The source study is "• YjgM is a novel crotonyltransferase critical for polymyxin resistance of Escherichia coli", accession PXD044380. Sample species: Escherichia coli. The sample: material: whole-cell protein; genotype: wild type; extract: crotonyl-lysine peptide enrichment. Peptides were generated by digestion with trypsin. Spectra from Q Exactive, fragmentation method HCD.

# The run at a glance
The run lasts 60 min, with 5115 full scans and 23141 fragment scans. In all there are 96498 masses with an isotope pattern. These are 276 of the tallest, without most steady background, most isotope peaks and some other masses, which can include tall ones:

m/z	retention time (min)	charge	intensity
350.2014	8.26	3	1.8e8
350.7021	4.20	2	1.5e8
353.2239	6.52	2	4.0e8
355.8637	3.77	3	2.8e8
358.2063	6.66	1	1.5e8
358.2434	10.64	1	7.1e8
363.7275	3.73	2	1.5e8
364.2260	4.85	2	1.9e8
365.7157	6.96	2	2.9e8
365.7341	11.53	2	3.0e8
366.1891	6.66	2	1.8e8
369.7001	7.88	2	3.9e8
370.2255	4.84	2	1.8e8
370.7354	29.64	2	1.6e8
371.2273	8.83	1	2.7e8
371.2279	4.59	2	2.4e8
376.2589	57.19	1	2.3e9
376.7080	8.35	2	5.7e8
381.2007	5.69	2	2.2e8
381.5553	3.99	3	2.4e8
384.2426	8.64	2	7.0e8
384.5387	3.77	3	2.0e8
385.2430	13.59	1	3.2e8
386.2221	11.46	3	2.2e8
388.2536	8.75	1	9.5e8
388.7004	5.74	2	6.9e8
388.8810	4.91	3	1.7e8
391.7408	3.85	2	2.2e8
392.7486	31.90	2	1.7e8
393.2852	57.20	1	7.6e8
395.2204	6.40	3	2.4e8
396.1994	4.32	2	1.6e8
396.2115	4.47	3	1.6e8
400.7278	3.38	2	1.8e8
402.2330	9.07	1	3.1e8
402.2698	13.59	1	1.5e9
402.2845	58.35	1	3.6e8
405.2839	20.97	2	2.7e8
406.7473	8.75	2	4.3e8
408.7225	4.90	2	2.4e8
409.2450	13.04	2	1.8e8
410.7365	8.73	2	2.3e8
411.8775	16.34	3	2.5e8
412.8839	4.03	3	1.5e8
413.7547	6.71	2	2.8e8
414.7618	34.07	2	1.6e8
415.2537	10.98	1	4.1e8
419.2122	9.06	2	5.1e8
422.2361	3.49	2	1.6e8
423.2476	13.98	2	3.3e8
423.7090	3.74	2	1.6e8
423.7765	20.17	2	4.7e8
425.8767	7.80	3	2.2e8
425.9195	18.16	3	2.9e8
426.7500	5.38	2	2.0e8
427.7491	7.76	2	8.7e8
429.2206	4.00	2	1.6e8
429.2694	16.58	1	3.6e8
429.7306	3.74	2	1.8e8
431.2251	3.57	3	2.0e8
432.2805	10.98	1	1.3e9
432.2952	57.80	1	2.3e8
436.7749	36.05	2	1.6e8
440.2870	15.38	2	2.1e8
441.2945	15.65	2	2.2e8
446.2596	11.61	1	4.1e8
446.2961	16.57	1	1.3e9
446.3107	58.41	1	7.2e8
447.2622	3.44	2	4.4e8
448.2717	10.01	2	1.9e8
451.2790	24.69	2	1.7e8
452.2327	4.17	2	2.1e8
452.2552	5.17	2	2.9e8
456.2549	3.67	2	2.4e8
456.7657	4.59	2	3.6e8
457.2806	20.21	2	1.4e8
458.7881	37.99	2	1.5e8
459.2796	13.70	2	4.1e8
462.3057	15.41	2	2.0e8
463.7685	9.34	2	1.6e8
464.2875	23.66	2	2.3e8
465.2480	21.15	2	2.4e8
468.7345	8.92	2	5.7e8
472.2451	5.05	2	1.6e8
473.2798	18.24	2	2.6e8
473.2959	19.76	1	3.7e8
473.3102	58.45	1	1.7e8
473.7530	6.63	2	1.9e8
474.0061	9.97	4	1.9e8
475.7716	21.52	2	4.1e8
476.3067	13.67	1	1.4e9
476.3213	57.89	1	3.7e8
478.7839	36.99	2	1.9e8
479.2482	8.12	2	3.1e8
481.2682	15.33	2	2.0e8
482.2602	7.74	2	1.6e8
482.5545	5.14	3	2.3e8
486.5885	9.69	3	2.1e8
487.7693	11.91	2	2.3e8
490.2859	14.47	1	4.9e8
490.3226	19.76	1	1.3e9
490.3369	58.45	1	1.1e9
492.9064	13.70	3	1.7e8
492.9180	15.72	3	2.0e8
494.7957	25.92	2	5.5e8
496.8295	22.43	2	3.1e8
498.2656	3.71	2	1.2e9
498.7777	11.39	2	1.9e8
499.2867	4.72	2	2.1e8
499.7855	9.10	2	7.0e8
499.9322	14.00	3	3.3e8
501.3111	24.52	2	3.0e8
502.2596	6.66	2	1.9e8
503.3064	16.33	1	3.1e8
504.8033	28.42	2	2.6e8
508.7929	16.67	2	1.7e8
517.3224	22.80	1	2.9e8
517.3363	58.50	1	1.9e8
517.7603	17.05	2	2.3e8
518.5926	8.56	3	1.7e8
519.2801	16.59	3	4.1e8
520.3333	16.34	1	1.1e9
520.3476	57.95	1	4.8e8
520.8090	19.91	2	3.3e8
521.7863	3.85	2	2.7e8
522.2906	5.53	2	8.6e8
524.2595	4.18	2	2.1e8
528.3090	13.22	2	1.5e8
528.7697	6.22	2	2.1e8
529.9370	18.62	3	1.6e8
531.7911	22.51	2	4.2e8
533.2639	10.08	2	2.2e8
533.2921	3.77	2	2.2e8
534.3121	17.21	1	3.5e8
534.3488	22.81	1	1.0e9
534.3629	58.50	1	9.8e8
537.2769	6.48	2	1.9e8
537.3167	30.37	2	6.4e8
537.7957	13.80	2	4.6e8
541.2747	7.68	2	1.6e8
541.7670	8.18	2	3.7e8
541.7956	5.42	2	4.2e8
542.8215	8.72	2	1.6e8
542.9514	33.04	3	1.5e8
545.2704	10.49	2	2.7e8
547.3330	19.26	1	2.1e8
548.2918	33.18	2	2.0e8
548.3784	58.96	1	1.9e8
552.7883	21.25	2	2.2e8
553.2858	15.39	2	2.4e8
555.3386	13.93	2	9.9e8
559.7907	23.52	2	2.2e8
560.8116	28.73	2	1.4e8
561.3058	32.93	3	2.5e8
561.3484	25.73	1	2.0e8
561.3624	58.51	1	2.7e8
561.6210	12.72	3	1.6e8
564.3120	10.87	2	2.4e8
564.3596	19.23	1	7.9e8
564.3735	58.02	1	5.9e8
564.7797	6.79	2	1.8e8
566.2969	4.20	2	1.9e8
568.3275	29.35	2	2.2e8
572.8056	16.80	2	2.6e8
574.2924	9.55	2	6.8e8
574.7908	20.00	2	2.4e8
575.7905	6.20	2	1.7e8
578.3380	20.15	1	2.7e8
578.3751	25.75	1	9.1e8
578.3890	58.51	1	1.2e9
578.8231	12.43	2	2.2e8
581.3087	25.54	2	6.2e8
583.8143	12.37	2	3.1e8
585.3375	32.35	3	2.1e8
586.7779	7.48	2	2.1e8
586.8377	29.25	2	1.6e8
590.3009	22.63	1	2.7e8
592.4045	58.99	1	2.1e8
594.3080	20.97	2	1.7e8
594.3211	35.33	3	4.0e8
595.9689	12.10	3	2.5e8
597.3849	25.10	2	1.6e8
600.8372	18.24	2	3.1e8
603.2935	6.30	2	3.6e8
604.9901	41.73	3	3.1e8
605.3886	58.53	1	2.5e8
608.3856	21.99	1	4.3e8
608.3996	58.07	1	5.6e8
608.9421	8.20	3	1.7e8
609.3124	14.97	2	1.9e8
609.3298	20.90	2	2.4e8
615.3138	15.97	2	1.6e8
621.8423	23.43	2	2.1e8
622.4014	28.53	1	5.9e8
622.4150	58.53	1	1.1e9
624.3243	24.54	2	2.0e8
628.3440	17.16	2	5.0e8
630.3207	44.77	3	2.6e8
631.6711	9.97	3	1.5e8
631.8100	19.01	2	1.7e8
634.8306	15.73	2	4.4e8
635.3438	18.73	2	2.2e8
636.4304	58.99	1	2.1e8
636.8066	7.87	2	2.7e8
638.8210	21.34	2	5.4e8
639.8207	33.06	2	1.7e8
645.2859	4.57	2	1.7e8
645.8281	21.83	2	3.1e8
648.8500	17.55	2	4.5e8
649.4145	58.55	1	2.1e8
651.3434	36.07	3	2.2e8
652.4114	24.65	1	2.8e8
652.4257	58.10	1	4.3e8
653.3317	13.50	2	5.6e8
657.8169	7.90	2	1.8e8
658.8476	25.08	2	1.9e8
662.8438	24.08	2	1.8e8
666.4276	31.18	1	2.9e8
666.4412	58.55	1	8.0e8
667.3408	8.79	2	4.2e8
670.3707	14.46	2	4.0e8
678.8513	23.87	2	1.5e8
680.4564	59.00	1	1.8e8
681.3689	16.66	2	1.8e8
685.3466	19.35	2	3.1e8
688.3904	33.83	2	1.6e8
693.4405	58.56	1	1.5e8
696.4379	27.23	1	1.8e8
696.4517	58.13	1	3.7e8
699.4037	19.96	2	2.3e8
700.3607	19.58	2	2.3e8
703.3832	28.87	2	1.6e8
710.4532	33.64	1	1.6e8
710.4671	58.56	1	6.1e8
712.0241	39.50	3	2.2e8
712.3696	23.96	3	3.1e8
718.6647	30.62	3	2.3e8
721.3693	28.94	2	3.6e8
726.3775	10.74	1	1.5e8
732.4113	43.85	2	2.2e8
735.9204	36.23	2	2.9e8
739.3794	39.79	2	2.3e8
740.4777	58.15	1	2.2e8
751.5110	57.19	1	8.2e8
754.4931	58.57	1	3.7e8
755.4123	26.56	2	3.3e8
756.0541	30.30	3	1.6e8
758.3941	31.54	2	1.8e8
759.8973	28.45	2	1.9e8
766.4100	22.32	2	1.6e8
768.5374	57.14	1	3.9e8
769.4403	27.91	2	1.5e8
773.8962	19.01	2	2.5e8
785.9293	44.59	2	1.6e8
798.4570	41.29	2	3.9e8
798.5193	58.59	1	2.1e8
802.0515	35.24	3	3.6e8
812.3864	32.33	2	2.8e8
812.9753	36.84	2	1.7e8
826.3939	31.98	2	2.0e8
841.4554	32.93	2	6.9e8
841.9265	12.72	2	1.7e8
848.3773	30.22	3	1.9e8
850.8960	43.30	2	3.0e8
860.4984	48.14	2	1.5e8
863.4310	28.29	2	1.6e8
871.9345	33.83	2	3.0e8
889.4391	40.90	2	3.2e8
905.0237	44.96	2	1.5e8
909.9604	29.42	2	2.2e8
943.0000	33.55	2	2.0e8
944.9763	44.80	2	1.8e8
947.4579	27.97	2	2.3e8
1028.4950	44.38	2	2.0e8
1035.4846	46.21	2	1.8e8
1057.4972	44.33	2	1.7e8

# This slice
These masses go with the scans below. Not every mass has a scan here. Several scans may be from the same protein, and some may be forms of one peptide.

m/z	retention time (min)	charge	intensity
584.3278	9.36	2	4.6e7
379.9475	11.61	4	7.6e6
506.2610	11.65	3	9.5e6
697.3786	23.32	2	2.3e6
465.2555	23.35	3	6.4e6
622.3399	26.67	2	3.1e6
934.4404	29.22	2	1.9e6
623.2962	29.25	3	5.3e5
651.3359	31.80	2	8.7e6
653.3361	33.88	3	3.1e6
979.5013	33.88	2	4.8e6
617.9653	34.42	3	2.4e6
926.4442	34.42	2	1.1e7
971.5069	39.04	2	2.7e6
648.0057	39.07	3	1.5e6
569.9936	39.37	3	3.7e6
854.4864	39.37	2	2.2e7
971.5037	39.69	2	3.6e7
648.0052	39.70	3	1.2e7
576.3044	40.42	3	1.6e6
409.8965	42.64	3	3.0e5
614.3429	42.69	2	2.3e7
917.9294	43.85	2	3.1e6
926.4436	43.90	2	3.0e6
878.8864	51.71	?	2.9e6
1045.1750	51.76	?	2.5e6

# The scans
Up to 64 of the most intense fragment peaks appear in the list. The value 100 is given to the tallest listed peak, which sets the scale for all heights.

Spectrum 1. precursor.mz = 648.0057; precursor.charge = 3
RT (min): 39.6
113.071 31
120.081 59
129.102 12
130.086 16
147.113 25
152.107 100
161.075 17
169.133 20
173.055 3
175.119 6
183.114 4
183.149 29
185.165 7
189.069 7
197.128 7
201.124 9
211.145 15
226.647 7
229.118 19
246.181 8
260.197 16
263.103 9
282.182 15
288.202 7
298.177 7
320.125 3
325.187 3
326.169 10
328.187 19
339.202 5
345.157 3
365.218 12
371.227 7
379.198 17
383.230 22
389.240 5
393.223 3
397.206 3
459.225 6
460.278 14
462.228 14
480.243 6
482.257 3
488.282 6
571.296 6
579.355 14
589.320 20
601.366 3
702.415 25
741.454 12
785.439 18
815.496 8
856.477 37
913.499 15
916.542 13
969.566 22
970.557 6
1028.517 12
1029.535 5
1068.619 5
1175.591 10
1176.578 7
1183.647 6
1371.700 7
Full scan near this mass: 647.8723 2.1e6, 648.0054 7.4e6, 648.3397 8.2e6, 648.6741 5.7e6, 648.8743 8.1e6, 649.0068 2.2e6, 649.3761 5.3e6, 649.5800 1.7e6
Peaks accounted for:
y1 +K	147.113
y2 +I	260.197
y3 +E	389.240
y4 +A	460.278
y5 +E	589.320
y6 +K(cr)	785.439
y6 2+	393.223
y7 +A	856.477
y8 +G	913.499
y9 +D	1028.517
y10 +F	1175.591
y12 +PV	1371.700
b2 +GM	189.069
b6	571.296
y1-H2O	129.102
y1-NH3	130.086
y3-H2O	371.227
a2	161.075
int PIA	282.182
int TPV	298.177
int FDG	320.125
int GAK(cr)	325.187
int AK(cr)E-H2O	379.198
int PIAT	383.230
int AK(cr)E	397.206
int PVFD	459.225
imm. F	120.081
ID: GMPIATPVFDGAK(cr)EAEIK
Confidence in the match: 99%
From: DNA-directed RNA polymerase subunit beta (rpoB, P0A8V4)

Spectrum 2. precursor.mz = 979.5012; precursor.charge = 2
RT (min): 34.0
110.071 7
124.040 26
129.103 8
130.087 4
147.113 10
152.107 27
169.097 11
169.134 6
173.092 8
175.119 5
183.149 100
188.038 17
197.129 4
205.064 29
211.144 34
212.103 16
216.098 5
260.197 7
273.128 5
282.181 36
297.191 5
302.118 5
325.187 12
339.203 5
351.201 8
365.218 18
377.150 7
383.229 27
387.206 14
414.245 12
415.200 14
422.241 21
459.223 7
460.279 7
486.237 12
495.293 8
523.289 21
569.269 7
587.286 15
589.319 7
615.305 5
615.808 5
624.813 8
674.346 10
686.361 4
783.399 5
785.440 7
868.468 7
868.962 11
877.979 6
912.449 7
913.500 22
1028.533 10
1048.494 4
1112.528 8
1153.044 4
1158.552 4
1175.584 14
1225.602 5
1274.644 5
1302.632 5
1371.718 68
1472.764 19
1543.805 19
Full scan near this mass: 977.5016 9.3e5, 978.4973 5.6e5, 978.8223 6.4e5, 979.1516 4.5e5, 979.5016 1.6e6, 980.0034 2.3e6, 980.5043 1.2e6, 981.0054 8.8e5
Against scan 1, the neutral mass is about 15.99 Da heavier. Shared peaks include scan 1's y2, y4, y5, y6, y8, y9, y10 and y12. Moved by the same mass: that scan's b2 to 205.064, b6 to 587.286.
Peaks accounted for:
y1 +K	147.113
y2 +I	260.197
y4 +AE	460.279
y5 +E	589.319
y6 +K(cr)	785.440
y8 +GA	913.500
y9 +D	1028.533
y10 +F	1175.584
y12 +PV	1371.718
y12 2+	686.361
y13 +T	1472.764
y14 +A	1543.805
b2 +GM(ox)	205.064
b3 +P	302.118
b4 +I	415.200
b5 +A	486.237
b6 +T	587.286
b8 +PV	783.399
y1-H2O	129.103
y1-NH3	130.087
y16-H2O 2+	868.468
y16-NH3 2+	868.962
b4-CH4SO	351.201
b5-CH4SO	422.241
b6-CH4SO	523.289
a4	387.206
int PIA	282.181
int GAK(cr)	325.187
int PIAT	383.229
int PVFD	459.223
ID: GM(ox)PIATPVFDGAK(cr)EAEIK
Confidence in the match: 99%
From: DNA-directed RNA polymerase subunit beta (rpoB, P0A8V4)

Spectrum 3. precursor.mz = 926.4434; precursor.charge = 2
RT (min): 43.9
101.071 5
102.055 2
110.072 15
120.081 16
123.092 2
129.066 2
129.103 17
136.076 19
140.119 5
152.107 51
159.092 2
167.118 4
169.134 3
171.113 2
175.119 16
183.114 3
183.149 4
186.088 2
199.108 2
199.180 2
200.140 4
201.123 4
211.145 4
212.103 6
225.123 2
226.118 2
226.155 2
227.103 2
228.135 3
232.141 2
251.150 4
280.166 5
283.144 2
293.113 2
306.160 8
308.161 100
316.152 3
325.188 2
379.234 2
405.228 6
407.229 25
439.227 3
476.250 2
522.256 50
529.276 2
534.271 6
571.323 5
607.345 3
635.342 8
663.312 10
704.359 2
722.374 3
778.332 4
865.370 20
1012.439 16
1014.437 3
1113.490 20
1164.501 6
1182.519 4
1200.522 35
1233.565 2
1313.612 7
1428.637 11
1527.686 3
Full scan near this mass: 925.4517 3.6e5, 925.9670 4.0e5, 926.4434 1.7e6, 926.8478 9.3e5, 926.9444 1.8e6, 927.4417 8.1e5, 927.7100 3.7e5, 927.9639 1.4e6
Peaks accounted for:
y1 +R	175.119
y2 +M	306.160
y3 +V	405.228
y4 +E	534.271
y5 +E	663.312
y6 +D	778.332
y7 +S	865.370
y8 +F	1012.439
y9 +T	1113.490
y10 +S	1200.522
y11 +L	1313.612
y12 +D	1428.637
y13 +V	1527.686
b2 +QK(cr)	325.188
y10-H2O	1182.519
b2-NH3	308.161
b3-NH3	407.229
b4-NH3	522.256
b5-NH3	635.342
b6-NH3	722.374
a1	101.071
int LS-H2O	183.114
int LS	201.123
int DLS	316.152
imm. E	102.055
imm. F	120.081
ID: QK(cr)VDLSTFSDEEVMR
Confidence in the match: 99%
From: DNA-directed RNA polymerase subunit beta (rpoB, P0A8V4)

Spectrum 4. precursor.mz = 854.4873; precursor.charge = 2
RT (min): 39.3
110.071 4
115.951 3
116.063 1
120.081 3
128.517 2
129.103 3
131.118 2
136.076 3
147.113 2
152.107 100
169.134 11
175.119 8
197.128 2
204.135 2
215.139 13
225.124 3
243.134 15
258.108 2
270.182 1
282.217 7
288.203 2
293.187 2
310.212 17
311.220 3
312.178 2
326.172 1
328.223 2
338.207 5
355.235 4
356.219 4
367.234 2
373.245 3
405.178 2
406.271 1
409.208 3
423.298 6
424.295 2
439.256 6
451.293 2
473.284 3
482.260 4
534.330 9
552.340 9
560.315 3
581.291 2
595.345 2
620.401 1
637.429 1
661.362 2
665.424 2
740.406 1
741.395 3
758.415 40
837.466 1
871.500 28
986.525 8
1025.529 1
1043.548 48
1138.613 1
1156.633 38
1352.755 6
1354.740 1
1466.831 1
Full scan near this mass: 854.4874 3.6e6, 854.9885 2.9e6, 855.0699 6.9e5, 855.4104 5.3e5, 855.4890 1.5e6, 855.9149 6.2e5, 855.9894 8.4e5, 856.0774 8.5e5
Peaks accounted for:
y1 +R	175.119
y2 +I	288.203
y4 +GQ	473.284
y5 +S	560.315
y6 +T	661.362
y7 +P	758.415
y8 +L	871.500
y9 +D	986.525
y10 +G	1043.548
y11 +L	1156.633
y12 +K(cr)	1352.755
b2 +EL	243.134
b3 +L	356.219
b4 +K(cr)	552.340
b5 +L	665.424
b7 +GD	837.466
y7-H2O	740.406
y7-NH3	741.395
y10-H2O	1025.529
y11-H2O	1138.613
b2-H2O	225.124
b3-H2O	338.207
b4-H2O	534.330
a2	215.139
a3	328.223
a5	637.429
int LK(cr)-CO	282.217
int LK(cr)	310.212
int DLP	326.172
int K(cr)LG	367.234
int LLK(cr)	423.298
int K(cr)LGD	482.260
ID: ELLK(cr)LGDLPTSGQIR
Confidence in the match: 99%
From: DNA-directed RNA polymerase subunit beta (rpoB, P0A8V4)

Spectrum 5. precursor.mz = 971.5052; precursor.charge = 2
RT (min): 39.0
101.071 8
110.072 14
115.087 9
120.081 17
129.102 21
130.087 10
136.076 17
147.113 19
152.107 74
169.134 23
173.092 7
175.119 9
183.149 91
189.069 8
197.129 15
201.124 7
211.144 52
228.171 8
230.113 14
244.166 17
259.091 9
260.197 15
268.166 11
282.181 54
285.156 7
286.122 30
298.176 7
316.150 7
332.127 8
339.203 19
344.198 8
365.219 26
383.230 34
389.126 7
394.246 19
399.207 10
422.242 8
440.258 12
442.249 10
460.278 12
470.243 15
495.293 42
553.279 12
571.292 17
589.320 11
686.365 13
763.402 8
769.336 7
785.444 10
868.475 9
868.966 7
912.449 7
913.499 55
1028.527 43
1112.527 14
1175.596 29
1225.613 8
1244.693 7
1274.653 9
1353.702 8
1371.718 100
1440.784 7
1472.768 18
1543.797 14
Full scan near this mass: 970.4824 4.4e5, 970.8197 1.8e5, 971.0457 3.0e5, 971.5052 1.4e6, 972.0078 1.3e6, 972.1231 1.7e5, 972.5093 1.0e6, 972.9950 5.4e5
Same neutral mass as scan 1, in a different charge state. The peaks in common include scan 1's y2, y4, y5, y6, y8, y9, y10 and y12.
Peaks accounted for:
y1 +K	147.113
y2 +I	260.197
y4 +AE	460.278
y5 +E	589.320
y6 +K(cr)	785.444
y8 +GA	913.499
y9 +D	1028.527
y10 +F	1175.596
y12 +PV	1371.718
y12 2+	686.365
y13 +T	1472.768
y14 +A	1543.797
b2 +GM	189.069
b3 +P	286.122
b4 +I	399.207
b5 +A	470.243
b6 +T	571.292
y1-H2O	129.102
y1-NH3	130.087
y14-H2O 2+	763.402
y16-H2O 2+	868.475
y16-NH3 2+	868.966
b6-H2O	553.279
a5	442.249
int PV-CO	169.134
int AT	173.092
int PI-CO	183.149
int PV	197.129
int PI	211.144
int AK(cr)	268.166
int PIA	282.181
int TPV	298.176
int PVF	344.198
int PIAT	383.230
imm. F	120.081
ID: GMPIATPVFDGAK(cr)EAEIK
Confidence in the match: 99%
From: DNA-directed RNA polymerase subunit beta (rpoB, P0A8V4)

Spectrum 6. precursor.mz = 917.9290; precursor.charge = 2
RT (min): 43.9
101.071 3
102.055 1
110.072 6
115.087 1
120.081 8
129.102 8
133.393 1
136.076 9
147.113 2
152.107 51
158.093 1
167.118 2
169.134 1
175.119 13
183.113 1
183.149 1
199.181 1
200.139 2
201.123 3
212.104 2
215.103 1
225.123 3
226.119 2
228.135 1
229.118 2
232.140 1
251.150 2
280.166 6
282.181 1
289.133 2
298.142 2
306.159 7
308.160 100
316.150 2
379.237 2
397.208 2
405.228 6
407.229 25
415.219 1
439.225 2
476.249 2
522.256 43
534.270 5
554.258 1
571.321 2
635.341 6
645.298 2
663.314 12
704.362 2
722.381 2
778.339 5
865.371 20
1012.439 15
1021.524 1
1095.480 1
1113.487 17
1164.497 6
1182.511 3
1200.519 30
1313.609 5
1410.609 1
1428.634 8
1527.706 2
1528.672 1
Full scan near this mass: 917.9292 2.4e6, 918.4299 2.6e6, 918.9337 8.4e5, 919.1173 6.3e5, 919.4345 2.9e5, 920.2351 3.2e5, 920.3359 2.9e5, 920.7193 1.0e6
Against scan 3, the neutral mass is about 17.03 Da lighter. Recurring here: scan 3's y6, y7, y8, y9, y10, y11, y12 and y13. Moved by the same mass: scan 3's b2 to 308.160.
Peaks accounted for:
y1 +R	175.119
y2 +M	306.159
y3 +V	405.228
y4 +E	534.270
y5 +E	663.314
y6 +D	778.339
y7 +S	865.371
y8 +F	1012.439
y9 +T	1113.487
y10 +S	1200.519
y11 +L	1313.609
y12 +D	1428.634
y13 +V	1527.706
b2 +(pyro)-QK(cr)	308.160
b3 +V	407.229
b4 +D	522.256
b5 +L	635.341
y1-NH3	158.093
y2-NH3	289.133
y5-H2O	645.298
y9-H2O	1095.480
y10-H2O	1182.511
y12-H2O	1410.609
b6-H2O	704.362
a2	280.166
a3	379.237
int LS-H2O	183.113
int LS	201.123
int VD	215.103
int DL	229.118
int DLS-H2O	298.142
int DLS	316.150
int VDLS	415.219
imm. Q	101.071
imm. E	102.055
imm. F	120.081
ID: (pyro)-QK(cr)VDLSTFSDEEVMR
Confidence in the match: 99%
From: DNA-directed RNA polymerase subunit beta (rpoB, P0A8V4)

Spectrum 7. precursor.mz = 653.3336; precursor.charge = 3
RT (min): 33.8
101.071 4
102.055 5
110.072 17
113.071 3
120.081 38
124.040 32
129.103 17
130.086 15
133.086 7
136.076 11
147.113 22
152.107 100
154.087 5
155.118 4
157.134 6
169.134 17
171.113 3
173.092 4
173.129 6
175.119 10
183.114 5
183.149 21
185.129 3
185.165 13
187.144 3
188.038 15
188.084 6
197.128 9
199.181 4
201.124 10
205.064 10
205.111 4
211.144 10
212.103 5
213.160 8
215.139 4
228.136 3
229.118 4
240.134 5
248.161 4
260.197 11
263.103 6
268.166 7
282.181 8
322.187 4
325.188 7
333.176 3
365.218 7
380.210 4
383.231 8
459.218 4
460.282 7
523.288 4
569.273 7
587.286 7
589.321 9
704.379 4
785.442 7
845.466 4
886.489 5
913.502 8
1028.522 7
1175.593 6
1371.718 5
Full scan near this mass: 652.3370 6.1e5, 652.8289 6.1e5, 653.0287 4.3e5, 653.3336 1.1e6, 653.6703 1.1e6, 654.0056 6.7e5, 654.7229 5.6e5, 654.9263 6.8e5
The same neutral mass as scan 2, at another charge and at about the same time. Recurring here: that scan's y2, y4, y5, y6, y8, y9, y10 and y12.
Peaks accounted for:
y1 +K	147.113
y2 +I	260.197
y4 +AE	460.282
y5 +E	589.321
y6 +K(cr)	785.442
y8 +GA	913.502
y9 +D	1028.522
y10 +F	1175.593
y12 +PV	1371.718
b2 +GM(ox)	205.064
b6	587.286
y1-H2O	129.103
y1-NH3	130.086
b6-CH4SO	523.288
b6-H2O	569.273
int PIA	282.181
int GAK(cr)	325.188
int PIAT	383.231
imm. E	102.055
imm. F	120.081
ID: GM(ox)PIATPVFDGAK(cr)EAEIK
Confidence in the match: 99%
From: DNA-directed RNA polymerase subunit beta (rpoB, P0A8V4)

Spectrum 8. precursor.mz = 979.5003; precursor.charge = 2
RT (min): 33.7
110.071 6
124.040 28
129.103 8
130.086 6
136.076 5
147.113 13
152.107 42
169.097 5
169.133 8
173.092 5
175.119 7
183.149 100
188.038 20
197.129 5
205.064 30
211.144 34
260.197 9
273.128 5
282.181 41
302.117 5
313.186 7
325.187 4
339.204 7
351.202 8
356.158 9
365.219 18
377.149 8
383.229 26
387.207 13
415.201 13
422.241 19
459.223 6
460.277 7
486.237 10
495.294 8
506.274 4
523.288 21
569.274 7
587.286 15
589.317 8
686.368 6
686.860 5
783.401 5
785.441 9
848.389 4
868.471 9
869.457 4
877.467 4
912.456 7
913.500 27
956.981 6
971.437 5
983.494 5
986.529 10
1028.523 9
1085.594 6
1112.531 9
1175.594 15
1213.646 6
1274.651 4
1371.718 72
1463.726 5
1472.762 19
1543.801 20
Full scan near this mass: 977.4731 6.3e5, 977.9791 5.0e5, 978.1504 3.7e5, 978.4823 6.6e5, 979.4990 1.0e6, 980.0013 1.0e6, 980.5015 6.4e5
The same precursor as scan 2 and at about the same time. Shared peaks include scan 2's y6, y8, y9, y10, y12, y12 2+, y13 and y14.
Peaks accounted for:
y1 +K	147.113
y2 +I	260.197
y4 +AE	460.277
y5 +E	589.317
y6 +K(cr)	785.441
y8 +GA	913.500
y9 +D	1028.523
y10 +F	1175.594
y11 +V	1274.651
y12 +P	1371.718
y12 2+	686.368
y13 +T	1472.762
y14 +A	1543.801
y16 2+ +PI	877.467
b2 +GM(ox)	205.064
b3 +P	302.117
b4 +I	415.201
b5 +A	486.237
b6 +T	587.286
b8 +PV	783.401
y1-H2O	129.103
y1-NH3	130.086
y16-H2O 2+	868.471
b4-CH4SO	351.202
b5-CH4SO	422.241
b6-CH4SO	523.288
b6-H2O	569.274
b9-H2O	912.456
a4	387.207
int PIA	282.181
int GAK(cr)	325.187
int PIAT	383.229
int PVFD	459.223
ID: GM(ox)PIATPVFDGAK(cr)EAEIK
Confidence in the match: 99%
From: DNA-directed RNA polymerase subunit beta (rpoB, P0A8V4)

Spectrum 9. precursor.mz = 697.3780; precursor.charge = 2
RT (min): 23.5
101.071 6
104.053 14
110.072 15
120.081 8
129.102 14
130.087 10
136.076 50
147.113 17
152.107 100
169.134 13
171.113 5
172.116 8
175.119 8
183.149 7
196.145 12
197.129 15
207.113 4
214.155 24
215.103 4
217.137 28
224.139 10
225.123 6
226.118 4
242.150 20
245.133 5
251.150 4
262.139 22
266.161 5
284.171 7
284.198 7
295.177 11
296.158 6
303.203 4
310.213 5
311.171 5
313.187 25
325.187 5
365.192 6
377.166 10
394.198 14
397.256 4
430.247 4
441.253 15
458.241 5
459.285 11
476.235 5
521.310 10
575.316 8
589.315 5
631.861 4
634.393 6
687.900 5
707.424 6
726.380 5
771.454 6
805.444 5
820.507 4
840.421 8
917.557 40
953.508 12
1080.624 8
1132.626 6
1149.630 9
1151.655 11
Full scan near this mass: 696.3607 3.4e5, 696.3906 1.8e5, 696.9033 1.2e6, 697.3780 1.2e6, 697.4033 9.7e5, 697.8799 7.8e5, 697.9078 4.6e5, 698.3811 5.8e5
Peaks accounted for:
y1 +K	147.113
y2 +D	262.139
y3 +D	377.166
y4 +V	476.235
y5 +L	589.315
y6 +H	726.380
y7 +N	840.421
y8 +L	953.508
y9 +K(cr)	1149.630
y9 2+	575.316
y10 2+ +L	631.861
b2 +ML	245.133
b3 +K(cr)	441.253
b6 +LNH	805.444
b9 +LVD	1132.626
y1-H2O	129.102
y1-NH3	130.087
a2	217.137
int LNH	365.192
imm. M	104.053
imm. H	110.072
ID: MLK(cr)LNHLVDDK
Confidence in the match: 90%
From: DNA-directed RNA polymerase subunit beta (rpoB, P0A8V4)

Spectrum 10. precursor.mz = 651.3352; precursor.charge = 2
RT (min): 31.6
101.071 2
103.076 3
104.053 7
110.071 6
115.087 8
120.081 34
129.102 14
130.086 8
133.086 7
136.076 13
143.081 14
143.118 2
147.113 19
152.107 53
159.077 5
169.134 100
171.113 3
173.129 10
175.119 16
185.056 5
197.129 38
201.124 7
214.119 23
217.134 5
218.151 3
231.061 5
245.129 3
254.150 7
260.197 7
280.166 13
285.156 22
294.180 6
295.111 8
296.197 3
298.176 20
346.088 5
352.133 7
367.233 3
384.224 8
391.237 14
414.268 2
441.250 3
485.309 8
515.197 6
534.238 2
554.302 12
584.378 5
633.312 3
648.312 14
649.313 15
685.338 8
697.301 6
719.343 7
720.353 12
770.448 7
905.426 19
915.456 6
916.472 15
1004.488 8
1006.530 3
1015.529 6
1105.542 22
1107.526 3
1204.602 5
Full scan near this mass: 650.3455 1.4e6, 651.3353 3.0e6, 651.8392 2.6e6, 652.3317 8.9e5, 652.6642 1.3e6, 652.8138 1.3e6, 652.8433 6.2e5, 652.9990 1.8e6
Peaks accounted for:
y1 +K	147.113
y2 +L	260.197
y3 +M	391.237
y4 +Y	554.302
y5 +M	685.338
y7 +GY	905.426
y8 +V	1004.488
y9 +T	1105.542
y10 +V	1204.602
b2 +PV	197.129
b3 +T	298.176
y1-H2O	129.102
y1-NH3	130.086
b3-H2O	280.166
a2	169.134
int VT-CO	173.129
int VT	201.124
int YM	295.111
int GYM	352.133
int GYMY	515.197
imm. M	104.053
imm. Y	136.076
ID: PVTVGYMYMLK
Confidence in the match: 99%
From: DNA-directed RNA polymerase subunit beta (rpoB, P0A8V4)

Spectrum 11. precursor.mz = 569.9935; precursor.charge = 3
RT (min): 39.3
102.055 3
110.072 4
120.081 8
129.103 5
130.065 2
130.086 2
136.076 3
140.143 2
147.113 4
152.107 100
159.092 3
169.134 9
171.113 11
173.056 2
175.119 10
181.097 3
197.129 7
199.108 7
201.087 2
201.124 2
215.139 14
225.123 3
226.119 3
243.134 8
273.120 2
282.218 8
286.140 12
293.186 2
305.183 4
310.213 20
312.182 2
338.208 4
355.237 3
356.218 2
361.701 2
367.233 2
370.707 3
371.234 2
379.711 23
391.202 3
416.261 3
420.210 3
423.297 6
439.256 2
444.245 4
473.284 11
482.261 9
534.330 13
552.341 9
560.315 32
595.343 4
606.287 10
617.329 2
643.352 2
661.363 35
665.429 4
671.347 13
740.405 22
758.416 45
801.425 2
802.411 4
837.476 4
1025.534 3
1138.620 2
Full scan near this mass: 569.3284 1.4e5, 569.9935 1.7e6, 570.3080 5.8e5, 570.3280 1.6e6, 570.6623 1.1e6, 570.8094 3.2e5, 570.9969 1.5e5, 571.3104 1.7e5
Same neutral mass as scan 4, at another charge and at about the same time. Shared peaks include that scan's b4, b5, b7, y1, y4, y5, y6 and y7.
Peaks accounted for:
y1 +R	175.119
y3 +QI	416.261
y4 +G	473.284
y5 +S	560.315
y6 +T	661.363
y7 +P	758.416
y7 2+	379.711
b2 +EL	243.134
b3 +L	356.218
b4 +K(cr)	552.341
b5 +L	665.429
b7 +GD	837.476
y6-H2O	643.352
y7-H2O	740.405
y7-H2O 2+	370.707
y10-H2O	1025.534
y11-H2O	1138.620
b2-H2O	225.123
b3-H2O	338.208
b4-H2O	534.330
a1	102.055
a2	215.139
int LG	171.113
int GD	173.056
int PT-H2O	181.097
int PT	199.108
int SGQ	273.120
int LK(cr)-CO	282.218
int LGD	286.140
int LK(cr)	310.213
int K(cr)LG	367.233
int LLK(cr)	423.297
int K(cr)LGD	482.261
ID: ELLK(cr)LGDLPTSGQIR
Confidence in the match: 99%
From: DNA-directed RNA polymerase subunit beta (rpoB, P0A8V4)

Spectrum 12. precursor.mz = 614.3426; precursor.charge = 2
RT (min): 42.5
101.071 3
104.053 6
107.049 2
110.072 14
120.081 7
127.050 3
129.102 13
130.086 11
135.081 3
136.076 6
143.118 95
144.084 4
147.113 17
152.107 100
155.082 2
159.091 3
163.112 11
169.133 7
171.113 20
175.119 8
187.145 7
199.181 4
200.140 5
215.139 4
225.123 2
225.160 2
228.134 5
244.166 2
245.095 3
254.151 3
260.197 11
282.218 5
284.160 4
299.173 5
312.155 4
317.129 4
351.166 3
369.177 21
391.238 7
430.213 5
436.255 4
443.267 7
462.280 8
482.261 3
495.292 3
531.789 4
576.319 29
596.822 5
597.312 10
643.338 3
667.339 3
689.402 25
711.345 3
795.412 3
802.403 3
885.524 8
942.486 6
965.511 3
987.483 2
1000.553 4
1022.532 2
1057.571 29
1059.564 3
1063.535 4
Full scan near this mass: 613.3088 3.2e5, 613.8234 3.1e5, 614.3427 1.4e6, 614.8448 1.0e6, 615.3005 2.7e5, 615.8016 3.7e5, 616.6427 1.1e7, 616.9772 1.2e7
Peaks accounted for:
y1 +K	147.113
y2 +L	260.197
y3 +M	391.238
y4 +A	462.280
y5 +N	576.319
y6 +I	689.402
y7 +K(cr)	885.524
y7 2+	443.267
y8 +D	1000.553
y9 +G	1057.571
b2 +GI	171.113
b3 +G	228.134
y1-H2O	129.102
y1-NH3	130.086
a2	143.118
a3	200.140
int DK(cr)-CO	284.160
int INA	299.173
int DK(cr)	312.155
int NAM	317.129
int GDK(cr)	369.177
int INAM	430.213
int IGDK(cr)	482.261
int K(cr)INA	495.292
imm. M	104.053
ID: GIGDK(cr)INAMLK
Confidence in the match: 99%
From: DNA-directed RNA polymerase subunit beta (rpoB, P0A8V4)

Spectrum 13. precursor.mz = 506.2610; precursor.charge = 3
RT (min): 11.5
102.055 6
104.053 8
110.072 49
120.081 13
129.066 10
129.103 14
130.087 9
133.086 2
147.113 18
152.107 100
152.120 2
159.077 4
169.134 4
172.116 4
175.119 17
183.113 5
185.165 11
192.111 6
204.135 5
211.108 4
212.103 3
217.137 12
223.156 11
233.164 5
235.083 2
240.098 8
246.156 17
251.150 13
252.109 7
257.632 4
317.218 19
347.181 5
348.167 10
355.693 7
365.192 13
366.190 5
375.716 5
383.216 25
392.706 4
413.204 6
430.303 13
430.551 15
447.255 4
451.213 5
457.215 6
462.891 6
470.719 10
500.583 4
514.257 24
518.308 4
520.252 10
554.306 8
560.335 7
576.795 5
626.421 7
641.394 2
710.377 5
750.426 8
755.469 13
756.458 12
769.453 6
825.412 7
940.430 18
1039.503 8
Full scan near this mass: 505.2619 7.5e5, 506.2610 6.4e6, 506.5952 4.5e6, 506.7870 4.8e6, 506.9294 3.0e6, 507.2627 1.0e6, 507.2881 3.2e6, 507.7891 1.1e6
Peaks accounted for:
y1 +R	175.119
y2 +A	246.156
y3 +H	383.216
y3 2+	192.111
y4 +M	514.257
y4 2+	257.632
y5 +K(cr)	710.377
y5 2+	355.693
y6 +D	825.412
y6 2+	413.204
y7 +D	940.430
y7 2+	470.719
y8 +V	1039.503
y8 2+	520.252
y9 2+ +L	576.795
y10 3+ +H	430.551
b3 +LNH	365.192
y3-NH3	366.190
b2-NH3	211.108
b3-H2O	347.181
b3-NH3	348.167
precursor-NH3 3+	500.583
imm. M	104.053
imm. H	110.072
ID: LNHLVDDK(cr)MHAR
Confidence in the match: 99%
From: DNA-directed RNA polymerase subunit beta (rpoB, P0A8V4)

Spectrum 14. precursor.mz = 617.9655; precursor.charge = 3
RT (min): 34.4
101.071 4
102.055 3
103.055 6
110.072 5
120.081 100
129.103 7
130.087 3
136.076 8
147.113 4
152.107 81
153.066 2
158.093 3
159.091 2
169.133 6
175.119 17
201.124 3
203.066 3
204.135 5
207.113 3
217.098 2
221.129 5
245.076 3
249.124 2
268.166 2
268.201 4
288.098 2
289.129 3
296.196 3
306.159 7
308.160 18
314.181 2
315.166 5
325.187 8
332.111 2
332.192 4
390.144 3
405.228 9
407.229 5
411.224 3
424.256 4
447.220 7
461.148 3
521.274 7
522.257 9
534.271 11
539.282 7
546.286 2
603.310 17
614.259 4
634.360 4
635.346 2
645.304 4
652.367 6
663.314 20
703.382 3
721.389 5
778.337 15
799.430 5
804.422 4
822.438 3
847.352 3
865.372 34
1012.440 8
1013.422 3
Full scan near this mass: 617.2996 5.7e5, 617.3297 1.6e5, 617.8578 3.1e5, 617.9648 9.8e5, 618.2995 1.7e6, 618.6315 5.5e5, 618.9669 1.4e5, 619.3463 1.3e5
Same neutral mass as scan 3, at another charge, but 9 min earlier. The peaks in common include scan 3's y1, y2, y3, y4, y5, y6, y7 and y8.
Peaks accounted for:
y1 +R	175.119
y2 +M	306.159
y3 +V	405.228
y4 +E	534.271
y5 +E	663.314
y6 +D	778.337
y7 +S	865.372
y8 +F	1012.440
b2 +QK(cr)	325.187
b3 +V	424.256
b4 +D	539.282
b5 +L	652.367
y1-NH3	158.093
y5-H2O	645.304
b2-NH3	308.160
b3-NH3	407.229
b4-H2O	521.274
b4-NH3	522.257
b5-H2O	634.360
b6-H2O	721.389
b7-H2O	822.438
a1	101.071
int LS	201.124
int SD	203.066
int TF-CO	221.129
int DE	245.076
int TF	249.124
int K(cr)V-CO	268.201
int K(cr)V	296.196
int SDE	332.111
int K(cr)VD	411.224
int SDEE	461.148
imm. E	102.055
imm. F	120.081
ID: QK(cr)VDLSTFSDEEVMR
Confidence in the match: 99%
From: DNA-directed RNA polymerase subunit beta (rpoB, P0A8V4)

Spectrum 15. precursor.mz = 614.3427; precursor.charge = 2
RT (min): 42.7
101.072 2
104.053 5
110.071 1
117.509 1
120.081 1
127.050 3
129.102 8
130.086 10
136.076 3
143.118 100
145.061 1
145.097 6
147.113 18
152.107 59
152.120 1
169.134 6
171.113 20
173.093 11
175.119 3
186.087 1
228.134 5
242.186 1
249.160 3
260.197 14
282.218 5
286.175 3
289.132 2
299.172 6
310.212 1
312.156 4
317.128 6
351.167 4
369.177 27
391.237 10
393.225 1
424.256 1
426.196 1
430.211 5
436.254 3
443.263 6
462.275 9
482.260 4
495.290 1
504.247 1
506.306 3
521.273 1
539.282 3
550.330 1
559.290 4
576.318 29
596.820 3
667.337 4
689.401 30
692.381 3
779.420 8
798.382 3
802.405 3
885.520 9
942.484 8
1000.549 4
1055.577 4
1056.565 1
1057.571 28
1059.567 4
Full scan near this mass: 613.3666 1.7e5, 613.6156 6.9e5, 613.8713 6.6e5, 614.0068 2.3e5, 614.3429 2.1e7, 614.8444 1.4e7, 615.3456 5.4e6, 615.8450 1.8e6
The same precursor as scan 12 and at about the same time. Recurring here: scan 12's y3, y4, y5, y6, y7, y7 2+, y8 and y9.
Peaks accounted for:
y1 +K	147.113
y2 +L	260.197
y3 +M	391.237
y4 +A	462.275
y5 +N	576.318
y6 +I	689.401
y7 +K(cr)	885.520
y7 2+	443.263
y8 +D	1000.549
y9 +G	1057.571
b2 +GI	171.113
b3 +G	228.134
b5 +DK(cr)	539.282
y1-H2O	129.102
y1-NH3	130.086
y2-H2O	242.186
y5-NH3	559.290
b5-H2O	521.273
a2	143.118
int NA	186.087
int K(cr)I-CO	282.218
int INA	299.172
int K(cr)I	310.212
int DK(cr)	312.156
int NAM	317.128
int GDK(cr)	369.177
int K(cr)IN	424.256
int INAM	430.211
int IGDK(cr)	482.260
int K(cr)INA	495.290
imm. M	104.053
ID: GIGDK(cr)INAMLK
Confidence in the match: 99%
From: DNA-directed RNA polymerase subunit beta (rpoB, P0A8V4)
Probably co-isolated: TALYSWLFAR, charge 2, m/z 614.33; its peaks: b2 173.093, y1 175.119, b3 286.175, y3 393.225, y4 506.306, y6 779.420, y7 942.484

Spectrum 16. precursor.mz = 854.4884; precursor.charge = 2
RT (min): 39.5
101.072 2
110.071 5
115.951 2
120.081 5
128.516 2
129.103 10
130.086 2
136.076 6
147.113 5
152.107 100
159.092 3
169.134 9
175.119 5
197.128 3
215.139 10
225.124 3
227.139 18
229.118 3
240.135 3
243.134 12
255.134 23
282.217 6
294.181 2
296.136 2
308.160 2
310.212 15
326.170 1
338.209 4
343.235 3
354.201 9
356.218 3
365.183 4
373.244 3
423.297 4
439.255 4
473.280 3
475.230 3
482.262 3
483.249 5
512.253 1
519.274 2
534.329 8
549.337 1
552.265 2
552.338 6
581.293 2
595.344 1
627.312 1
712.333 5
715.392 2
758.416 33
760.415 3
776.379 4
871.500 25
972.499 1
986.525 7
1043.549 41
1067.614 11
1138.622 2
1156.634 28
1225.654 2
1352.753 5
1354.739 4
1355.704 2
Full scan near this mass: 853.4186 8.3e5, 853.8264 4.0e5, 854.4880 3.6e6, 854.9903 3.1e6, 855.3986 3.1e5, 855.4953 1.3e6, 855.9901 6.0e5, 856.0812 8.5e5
The same precursor as scan 4 and at about the same time. The peaks in common include scan 4's y1, y4, y7, y8, y9, y10, y11 and y12.
Peaks accounted for:
y1 +R	175.119
y4 +GQI	473.280
y7 +PTS	758.416
y8 +L	871.500
y9 +D	986.525
y10 +G	1043.549
y11 +L	1156.634
y12 +K(cr)	1352.753
b2 +EL	243.134
b3 +L	356.218
b4 +K(cr)	552.338
y11-H2O	1138.622
b2-H2O	225.124
b3-H2O	338.209
b4-H2O	534.329
a2	215.139
int DLP	326.170
int LLK(cr)	423.297
int K(cr)LGD	482.262
imm. Q	101.072
ID: ELLK(cr)LGDLPTSGQIR
Confidence in the match: 99%
From: DNA-directed RNA polymerase subunit beta (rpoB, P0A8V4)

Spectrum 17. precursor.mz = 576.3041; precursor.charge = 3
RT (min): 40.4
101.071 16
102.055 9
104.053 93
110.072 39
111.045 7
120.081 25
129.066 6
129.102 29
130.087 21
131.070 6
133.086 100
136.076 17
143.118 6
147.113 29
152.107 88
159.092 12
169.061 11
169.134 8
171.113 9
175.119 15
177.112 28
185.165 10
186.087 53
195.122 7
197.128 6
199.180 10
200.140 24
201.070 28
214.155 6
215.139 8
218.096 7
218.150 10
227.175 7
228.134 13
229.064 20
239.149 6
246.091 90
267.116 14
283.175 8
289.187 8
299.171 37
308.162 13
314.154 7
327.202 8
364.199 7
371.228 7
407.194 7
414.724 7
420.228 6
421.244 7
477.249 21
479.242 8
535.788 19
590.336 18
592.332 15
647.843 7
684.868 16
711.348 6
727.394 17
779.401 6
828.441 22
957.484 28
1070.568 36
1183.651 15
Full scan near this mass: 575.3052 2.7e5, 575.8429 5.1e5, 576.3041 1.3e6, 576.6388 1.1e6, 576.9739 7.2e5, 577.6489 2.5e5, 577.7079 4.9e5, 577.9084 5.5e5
Peaks accounted for:
y1 +K	147.113
y2 +A	218.150
y3 +A	289.187
y4 +M	420.228
y5 +G	477.249
y6 +L	590.336
y7 +H	727.394
y7 2+	364.199
y8 +T	828.441
y8 2+	414.724
y9 +E	957.484
y9 2+	479.242
y10 +L	1070.568
y10 2+	535.788
y11 +I	1183.651
y11 2+	592.332
y13 2+ +GQ	684.868
b2 +MN	246.091
y1-H2O	129.102
y1-NH3	130.087
y2-H2O	200.140
y12-NH3 2+	647.843
b2-NH3	229.064
b13-NH3 2+	711.348
a2	218.096
int IG-CO	143.118
int IG	171.113
int GQ	186.087
int IL-CO	199.180
int IL	227.175
int NI	228.134
int IGQ	299.171
imm. Q	101.071
imm. E	102.055
imm. M	104.053
imm. H	110.072
ID: MNIGQILETHLGMAAK
Confidence in the match: 99%
From: DNA-directed RNA polymerase subunit beta (rpoB, P0A8V4)

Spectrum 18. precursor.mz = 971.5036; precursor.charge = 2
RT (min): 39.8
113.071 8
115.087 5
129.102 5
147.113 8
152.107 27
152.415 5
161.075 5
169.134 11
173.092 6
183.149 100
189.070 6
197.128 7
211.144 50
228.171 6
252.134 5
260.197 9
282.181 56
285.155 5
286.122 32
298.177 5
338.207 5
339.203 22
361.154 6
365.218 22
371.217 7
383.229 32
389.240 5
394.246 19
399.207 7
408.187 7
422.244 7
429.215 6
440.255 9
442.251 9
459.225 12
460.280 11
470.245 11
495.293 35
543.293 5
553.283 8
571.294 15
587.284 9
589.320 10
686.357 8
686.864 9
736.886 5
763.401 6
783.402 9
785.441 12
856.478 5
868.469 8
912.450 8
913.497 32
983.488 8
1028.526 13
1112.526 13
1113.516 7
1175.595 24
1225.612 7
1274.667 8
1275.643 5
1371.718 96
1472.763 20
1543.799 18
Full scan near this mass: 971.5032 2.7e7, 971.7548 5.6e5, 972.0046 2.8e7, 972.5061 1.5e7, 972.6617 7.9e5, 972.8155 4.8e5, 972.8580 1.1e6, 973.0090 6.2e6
Same neutral mass as scan 1, at another charge and at about the same time. Shared peaks include that scan's y4, y5, y6, y7, y8, y9, y10 and y12.
Peaks accounted for:
y1 +K	147.113
y2 +I	260.197
y3 +E	389.240
y4 +A	460.280
y5 +E	589.320
y6 +K(cr)	785.441
y7 +A	856.478
y8 +G	913.497
y9 +D	1028.526
y10 +F	1175.595
y11 +V	1274.667
y12 +P	1371.718
y12 2+	686.357
y13 +T	1472.763
y13 2+	736.886
y14 +A	1543.799
b2 +GM	189.070
b3 +P	286.122
b4 +I	399.207
b5 +A	470.245
b6 +T	571.294
y1-H2O	129.102
y14-H2O 2+	763.401
y16-H2O 2+	868.469
b6-H2O	553.283
a2	161.075
a5	442.251
a6	543.293
int PIA	282.181
int TPV	298.177
int PIAT	383.229
int PVFD	459.225
int PVFDGA	587.284
y12 2+ isotope	686.864
ID: GMPIATPVFDGAK(cr)EAEIK
Confidence in the match: 99%
From: DNA-directed RNA polymerase subunit beta (rpoB, P0A8V4)

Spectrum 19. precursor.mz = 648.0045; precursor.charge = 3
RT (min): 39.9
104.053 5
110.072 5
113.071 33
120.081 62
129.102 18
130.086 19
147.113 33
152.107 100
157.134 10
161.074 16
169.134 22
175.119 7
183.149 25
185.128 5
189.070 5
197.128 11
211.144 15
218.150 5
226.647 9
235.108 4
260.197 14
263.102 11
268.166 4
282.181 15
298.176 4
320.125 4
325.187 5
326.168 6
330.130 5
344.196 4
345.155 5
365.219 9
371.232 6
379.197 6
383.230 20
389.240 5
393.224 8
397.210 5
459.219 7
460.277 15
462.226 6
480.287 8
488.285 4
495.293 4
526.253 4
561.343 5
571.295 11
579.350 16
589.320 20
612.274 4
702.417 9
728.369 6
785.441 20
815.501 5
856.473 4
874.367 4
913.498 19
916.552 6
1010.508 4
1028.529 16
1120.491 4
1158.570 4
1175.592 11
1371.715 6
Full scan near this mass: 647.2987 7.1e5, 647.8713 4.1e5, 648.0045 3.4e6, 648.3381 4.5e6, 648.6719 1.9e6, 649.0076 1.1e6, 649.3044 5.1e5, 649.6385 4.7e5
Same neutral mass as scan 18, in a different charge state and at about the same time. Recurring here: scan 18's y4, y5, y6, y7, y8, y9, y10 and y12.
Peaks accounted for:
y1 +K	147.113
y2 +I	260.197
y3 +E	389.240
y4 +A	460.277
y5 +E	589.320
y6 +K(cr)	785.441
y6 2+	393.224
y7 +A	856.473
y8 +G	913.498
y9 +D	1028.529
y10 +F	1175.592
y12 +PV	1371.715
b2 +GM	189.070
b6	571.295
y1-H2O	129.102
y1-NH3	130.086
y3-H2O	371.232
y9-H2O	1010.508
y10-NH3	1158.570
y13-NH3 2+	728.369
a2	161.074
int IA-CO	157.134
int PV-CO	169.134
int PI-CO	183.149
int IA	185.128
int PV	197.128
int PI	211.144
int FD-CO	235.108
int FD	263.102
int AK(cr)	268.166
int PIA	282.181
int TPV	298.176
int FDG	320.125
int GAK(cr)	325.187
int EAE	330.130
int PVF	344.196
int AK(cr)E-H2O	379.197
int PIAT	383.230
int AK(cr)E	397.210
int K(cr)EAE	526.253
int PIATPV	579.350
imm. M	104.053
imm. F	120.081
ID: GMPIATPVFDGAK(cr)EAEIK
Confidence in the match: 99%
From: DNA-directed RNA polymerase subunit beta (rpoB, P0A8V4)

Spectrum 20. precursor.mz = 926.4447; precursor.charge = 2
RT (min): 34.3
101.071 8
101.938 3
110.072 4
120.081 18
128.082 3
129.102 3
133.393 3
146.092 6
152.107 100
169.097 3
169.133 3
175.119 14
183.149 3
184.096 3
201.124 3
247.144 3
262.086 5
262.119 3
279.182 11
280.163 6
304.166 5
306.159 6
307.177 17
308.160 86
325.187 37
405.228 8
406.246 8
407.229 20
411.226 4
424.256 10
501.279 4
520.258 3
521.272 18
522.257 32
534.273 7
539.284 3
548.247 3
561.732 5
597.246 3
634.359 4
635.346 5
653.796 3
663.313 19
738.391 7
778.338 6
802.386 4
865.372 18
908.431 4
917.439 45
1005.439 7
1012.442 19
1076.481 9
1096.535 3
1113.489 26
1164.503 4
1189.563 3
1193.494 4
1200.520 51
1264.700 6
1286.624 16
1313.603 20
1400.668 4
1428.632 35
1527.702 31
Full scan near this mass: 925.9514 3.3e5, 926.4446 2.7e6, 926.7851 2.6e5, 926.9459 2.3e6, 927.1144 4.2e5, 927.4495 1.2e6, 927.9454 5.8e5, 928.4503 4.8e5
Same neutral mass as scan 14, at another charge and at about the same time. The peaks in common include that scan's y1, y2, y3, y4, y5, y6, y7 and y8.
Peaks accounted for:
y1 +R	175.119
y2 +M	306.159
y3 +V	405.228
y4 +E	534.273
y5 +E	663.313
y6 +D	778.338
y7 +S	865.372
y8 +F	1012.442
y9 +T	1113.489
y10 +S	1200.520
y11 +L	1313.603
y12 +D	1428.632
y13 +V	1527.702
b2 +QK(cr)	325.187
b3 +V	424.256
b4 +D	539.284
y9-H2O 2+	548.247
b2-H2O	307.177
b2-NH3	308.160
b3-H2O	406.246
b3-NH3	407.229
b4-H2O	521.272
b4-NH3	522.257
b5-H2O	634.359
b5-NH3	635.346
a1	101.071
precursor-H2O 2+	917.439
int LS	201.124
int K(cr)VD	411.226
imm. F	120.081
ID: QK(cr)VDLSTFSDEEVMR
Confidence in the match: 99%
From: DNA-directed RNA polymerase subunit beta (rpoB, P0A8V4)

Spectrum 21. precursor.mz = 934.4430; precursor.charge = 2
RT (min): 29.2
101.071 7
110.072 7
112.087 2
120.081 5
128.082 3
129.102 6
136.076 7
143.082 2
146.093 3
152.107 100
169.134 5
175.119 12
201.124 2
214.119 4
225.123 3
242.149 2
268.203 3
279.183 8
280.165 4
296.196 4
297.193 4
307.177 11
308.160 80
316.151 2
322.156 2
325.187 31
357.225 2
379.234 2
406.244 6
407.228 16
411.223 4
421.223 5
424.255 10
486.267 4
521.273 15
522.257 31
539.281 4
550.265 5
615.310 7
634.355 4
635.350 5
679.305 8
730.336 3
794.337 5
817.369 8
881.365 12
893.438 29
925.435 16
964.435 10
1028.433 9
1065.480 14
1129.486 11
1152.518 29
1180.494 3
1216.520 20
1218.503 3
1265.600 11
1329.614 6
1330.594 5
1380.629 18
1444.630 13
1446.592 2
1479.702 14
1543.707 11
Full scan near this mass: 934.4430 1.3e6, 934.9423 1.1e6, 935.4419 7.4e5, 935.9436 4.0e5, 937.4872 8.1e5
Compared with scan 20, the neutral mass is about 16.00 Da heavier. Shared peaks include that scan's b2, b3, b4 and y1. Shifted by that mass: scan 20's y2 to 322.156, y3 to 421.223, y4 to 550.265, y5 to 679.305, y6 to 794.337.
Peaks accounted for:
y1 +R	175.119
y2 +M(ox)	322.156
y3 +V	421.223
y4 +E	550.265
y5 +E	679.305
y6 +D	794.337
y7 +S	881.365
y8 +F	1028.433
y9 +T	1129.486
y10 +S	1216.520
y11 +L	1329.614
y12 +D	1444.630
y13 +V	1543.707
b2 +QK(cr)	325.187
b3 +V	424.255
b4 +D	539.281
y3-CH4SO	357.225
y4-CH4SO	486.267
y5-CH4SO	615.310
y6-CH4SO	730.336
y7-CH4SO	817.369
y8-CH4SO	964.435
y9-CH4SO	1065.480
y10-CH4SO	1152.518
y11-CH4SO	1265.600
y12-CH4SO	1380.629
y13-CH4SO	1479.702
b2-H2O	307.177
b2-NH3	308.160
b3-H2O	406.244
b3-NH3	407.228
b4-H2O	521.273
b4-NH3	522.257
b5-H2O	634.355
b5-NH3	635.350
a1	101.071
a2	297.193
precursor-H2O 2+	925.435
int LS	201.124
int K(cr)V-CO	268.203
int K(cr)V	296.196
int DLS	316.151
int K(cr)VD	411.223
imm. R-NH3	112.087
imm. F	120.081
ID: QK(cr)VDLSTFSDEEVM(ox)R
Confidence in the match: 99%
From: DNA-directed RNA polymerase subunit beta (rpoB, P0A8V4)

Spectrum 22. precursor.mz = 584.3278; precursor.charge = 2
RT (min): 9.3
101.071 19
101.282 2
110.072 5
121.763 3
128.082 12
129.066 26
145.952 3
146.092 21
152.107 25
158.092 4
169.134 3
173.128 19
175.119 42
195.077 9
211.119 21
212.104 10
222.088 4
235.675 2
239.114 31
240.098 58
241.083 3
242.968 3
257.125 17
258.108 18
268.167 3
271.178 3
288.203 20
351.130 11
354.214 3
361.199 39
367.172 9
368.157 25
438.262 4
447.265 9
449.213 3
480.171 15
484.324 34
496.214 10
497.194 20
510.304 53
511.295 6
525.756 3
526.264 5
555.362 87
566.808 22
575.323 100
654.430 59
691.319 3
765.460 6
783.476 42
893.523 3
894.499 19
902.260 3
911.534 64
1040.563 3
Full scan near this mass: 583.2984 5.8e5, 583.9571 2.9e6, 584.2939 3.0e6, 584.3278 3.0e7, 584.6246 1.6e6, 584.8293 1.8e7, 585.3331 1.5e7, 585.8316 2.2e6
Peaks accounted for:
y1 +R	175.119
y2 +L	288.203
y3 +K(cr)	484.324
y4 +A	555.362
y5 +V	654.430
y6 +E	783.476
y7 +Q	911.534
b2 +QQ	257.125
y1-NH3	158.092
y2-NH3	271.178
y6-H2O	765.460
y7-H2O	893.523
y7-NH3	894.499
y7-H2O 2+	447.265
y8-H2O 2+	511.295
b2-H2O	239.114
b2-NH3	240.098
b3-H2O	367.172
b3-NH3	368.157
b4-H2O	496.214
b4-NH3	497.194
a1	101.071
precursor-H2O 2+	575.323
int QE	258.108
int AK(cr)	268.167
ID: QQQEVAK(cr)LR
Confidence in the match: 99%
From: DNA-directed RNA polymerase subunit beta (rpoB, P0A8V4)

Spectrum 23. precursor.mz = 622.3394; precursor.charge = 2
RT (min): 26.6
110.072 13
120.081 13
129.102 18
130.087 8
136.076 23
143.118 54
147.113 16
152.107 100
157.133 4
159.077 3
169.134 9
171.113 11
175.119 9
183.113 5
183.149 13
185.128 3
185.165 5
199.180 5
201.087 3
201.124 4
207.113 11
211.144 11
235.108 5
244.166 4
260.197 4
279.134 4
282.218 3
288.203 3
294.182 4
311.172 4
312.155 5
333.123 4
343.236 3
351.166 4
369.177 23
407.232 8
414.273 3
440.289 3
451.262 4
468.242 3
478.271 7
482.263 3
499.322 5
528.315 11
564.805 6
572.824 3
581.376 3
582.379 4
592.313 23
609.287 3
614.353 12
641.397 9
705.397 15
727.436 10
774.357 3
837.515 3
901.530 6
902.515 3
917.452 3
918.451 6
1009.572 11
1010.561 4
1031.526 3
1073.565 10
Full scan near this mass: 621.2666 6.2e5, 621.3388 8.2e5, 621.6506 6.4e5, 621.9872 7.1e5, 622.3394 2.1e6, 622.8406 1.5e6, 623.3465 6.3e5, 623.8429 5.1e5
Against scan 15, this peptide measures about 15.99 Da heavier. The peaks in common include that scan's b2, y1 and y2. Shifted by that mass, divided by the ion's charge: that scan's y3 to 407.232, y4 to 478.271, y5 to 592.313, y6 to 705.397, y7 2+ to 451.262.
Peaks accounted for:
y1 +K	147.113
y2 +L	260.197
y3 +M(ox)	407.232
y4 +A	478.271
y5 +N	592.313
y6 +I	705.397
y7 2+ +K(cr)	451.262
y9 +GD	1073.565
b2 +GI	171.113
y1-H2O	129.102
y1-NH3	130.087
y3-CH4SO	343.236
y4-CH4SO	414.273
y5-CH4SO	528.315
y6-CH4SO	641.397
y7-CH4SO	837.515
y9-CH4SO	1009.572
a2	143.118
int NAM(ox)	333.123
int GDK(cr)	369.177
int IGDK(cr)	482.263
ID: GIGDK(cr)INAM(ox)LK
Confidence in the match: 99%
From: DNA-directed RNA polymerase subunit beta (rpoB, P0A8V4)

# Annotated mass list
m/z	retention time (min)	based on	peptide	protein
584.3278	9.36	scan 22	QQQEVAK(cr)LR	rpoB
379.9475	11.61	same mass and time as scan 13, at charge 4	LNHLVDDK(cr)MHAR	rpoB
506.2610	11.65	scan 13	LNHLVDDK(cr)MHAR	rpoB
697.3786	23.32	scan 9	MLK(cr)LNHLVDDK	rpoB
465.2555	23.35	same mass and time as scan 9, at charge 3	MLK(cr)LNHLVDDK	rpoB
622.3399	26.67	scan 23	GIGDK(cr)INAM(ox)LK	rpoB
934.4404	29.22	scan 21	QK(cr)VDLSTFSDEEVM(ox)R	rpoB
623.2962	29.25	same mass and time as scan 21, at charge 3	QK(cr)VDLSTFSDEEVM(ox)R	rpoB
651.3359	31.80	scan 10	PVTVGYMYMLK	rpoB
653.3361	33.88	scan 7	GM(ox)PIATPVFDGAK(cr)EAEIK	rpoB
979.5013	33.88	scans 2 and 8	GM(ox)PIATPVFDGAK(cr)EAEIK	rpoB
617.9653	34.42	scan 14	QK(cr)VDLSTFSDEEVMR	rpoB
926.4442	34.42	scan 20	QK(cr)VDLSTFSDEEVMR	rpoB
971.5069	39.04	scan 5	GMPIATPVFDGAK(cr)EAEIK	rpoB
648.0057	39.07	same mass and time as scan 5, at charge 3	GMPIATPVFDGAK(cr)EAEIK	rpoB
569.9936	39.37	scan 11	ELLK(cr)LGDLPTSGQIR	rpoB
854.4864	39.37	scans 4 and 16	ELLK(cr)LGDLPTSGQIR	rpoB
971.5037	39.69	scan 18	GMPIATPVFDGAK(cr)EAEIK	rpoB
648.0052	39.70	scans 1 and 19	GMPIATPVFDGAK(cr)EAEIK	rpoB
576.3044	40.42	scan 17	MNIGQILETHLGMAAK	rpoB
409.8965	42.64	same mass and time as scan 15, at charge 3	GIGDK(cr)INAMLK	rpoB
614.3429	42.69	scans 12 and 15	GIGDK(cr)INAMLK	rpoB
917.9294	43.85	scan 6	(pyro)-QK(cr)VDLSTFSDEEVMR	rpoB
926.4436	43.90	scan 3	QK(cr)VDLSTFSDEEVMR	rpoB
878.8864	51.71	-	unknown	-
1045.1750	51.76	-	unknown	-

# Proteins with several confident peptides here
- Scans 1, 2, 3, 4, 5, 6, 7, 8, 9, 10, 11, 12, 13, 14, 15, 16, 17, 18, 19, 20, 21, 22 and 23: 9 peptides of DNA-directed RNA polymerase subunit beta (rpoB, P0A8V4). These scans cover residues 1107-1142, 1157-1171, 1179-1211 and 1224-1246 of its 1342 residues.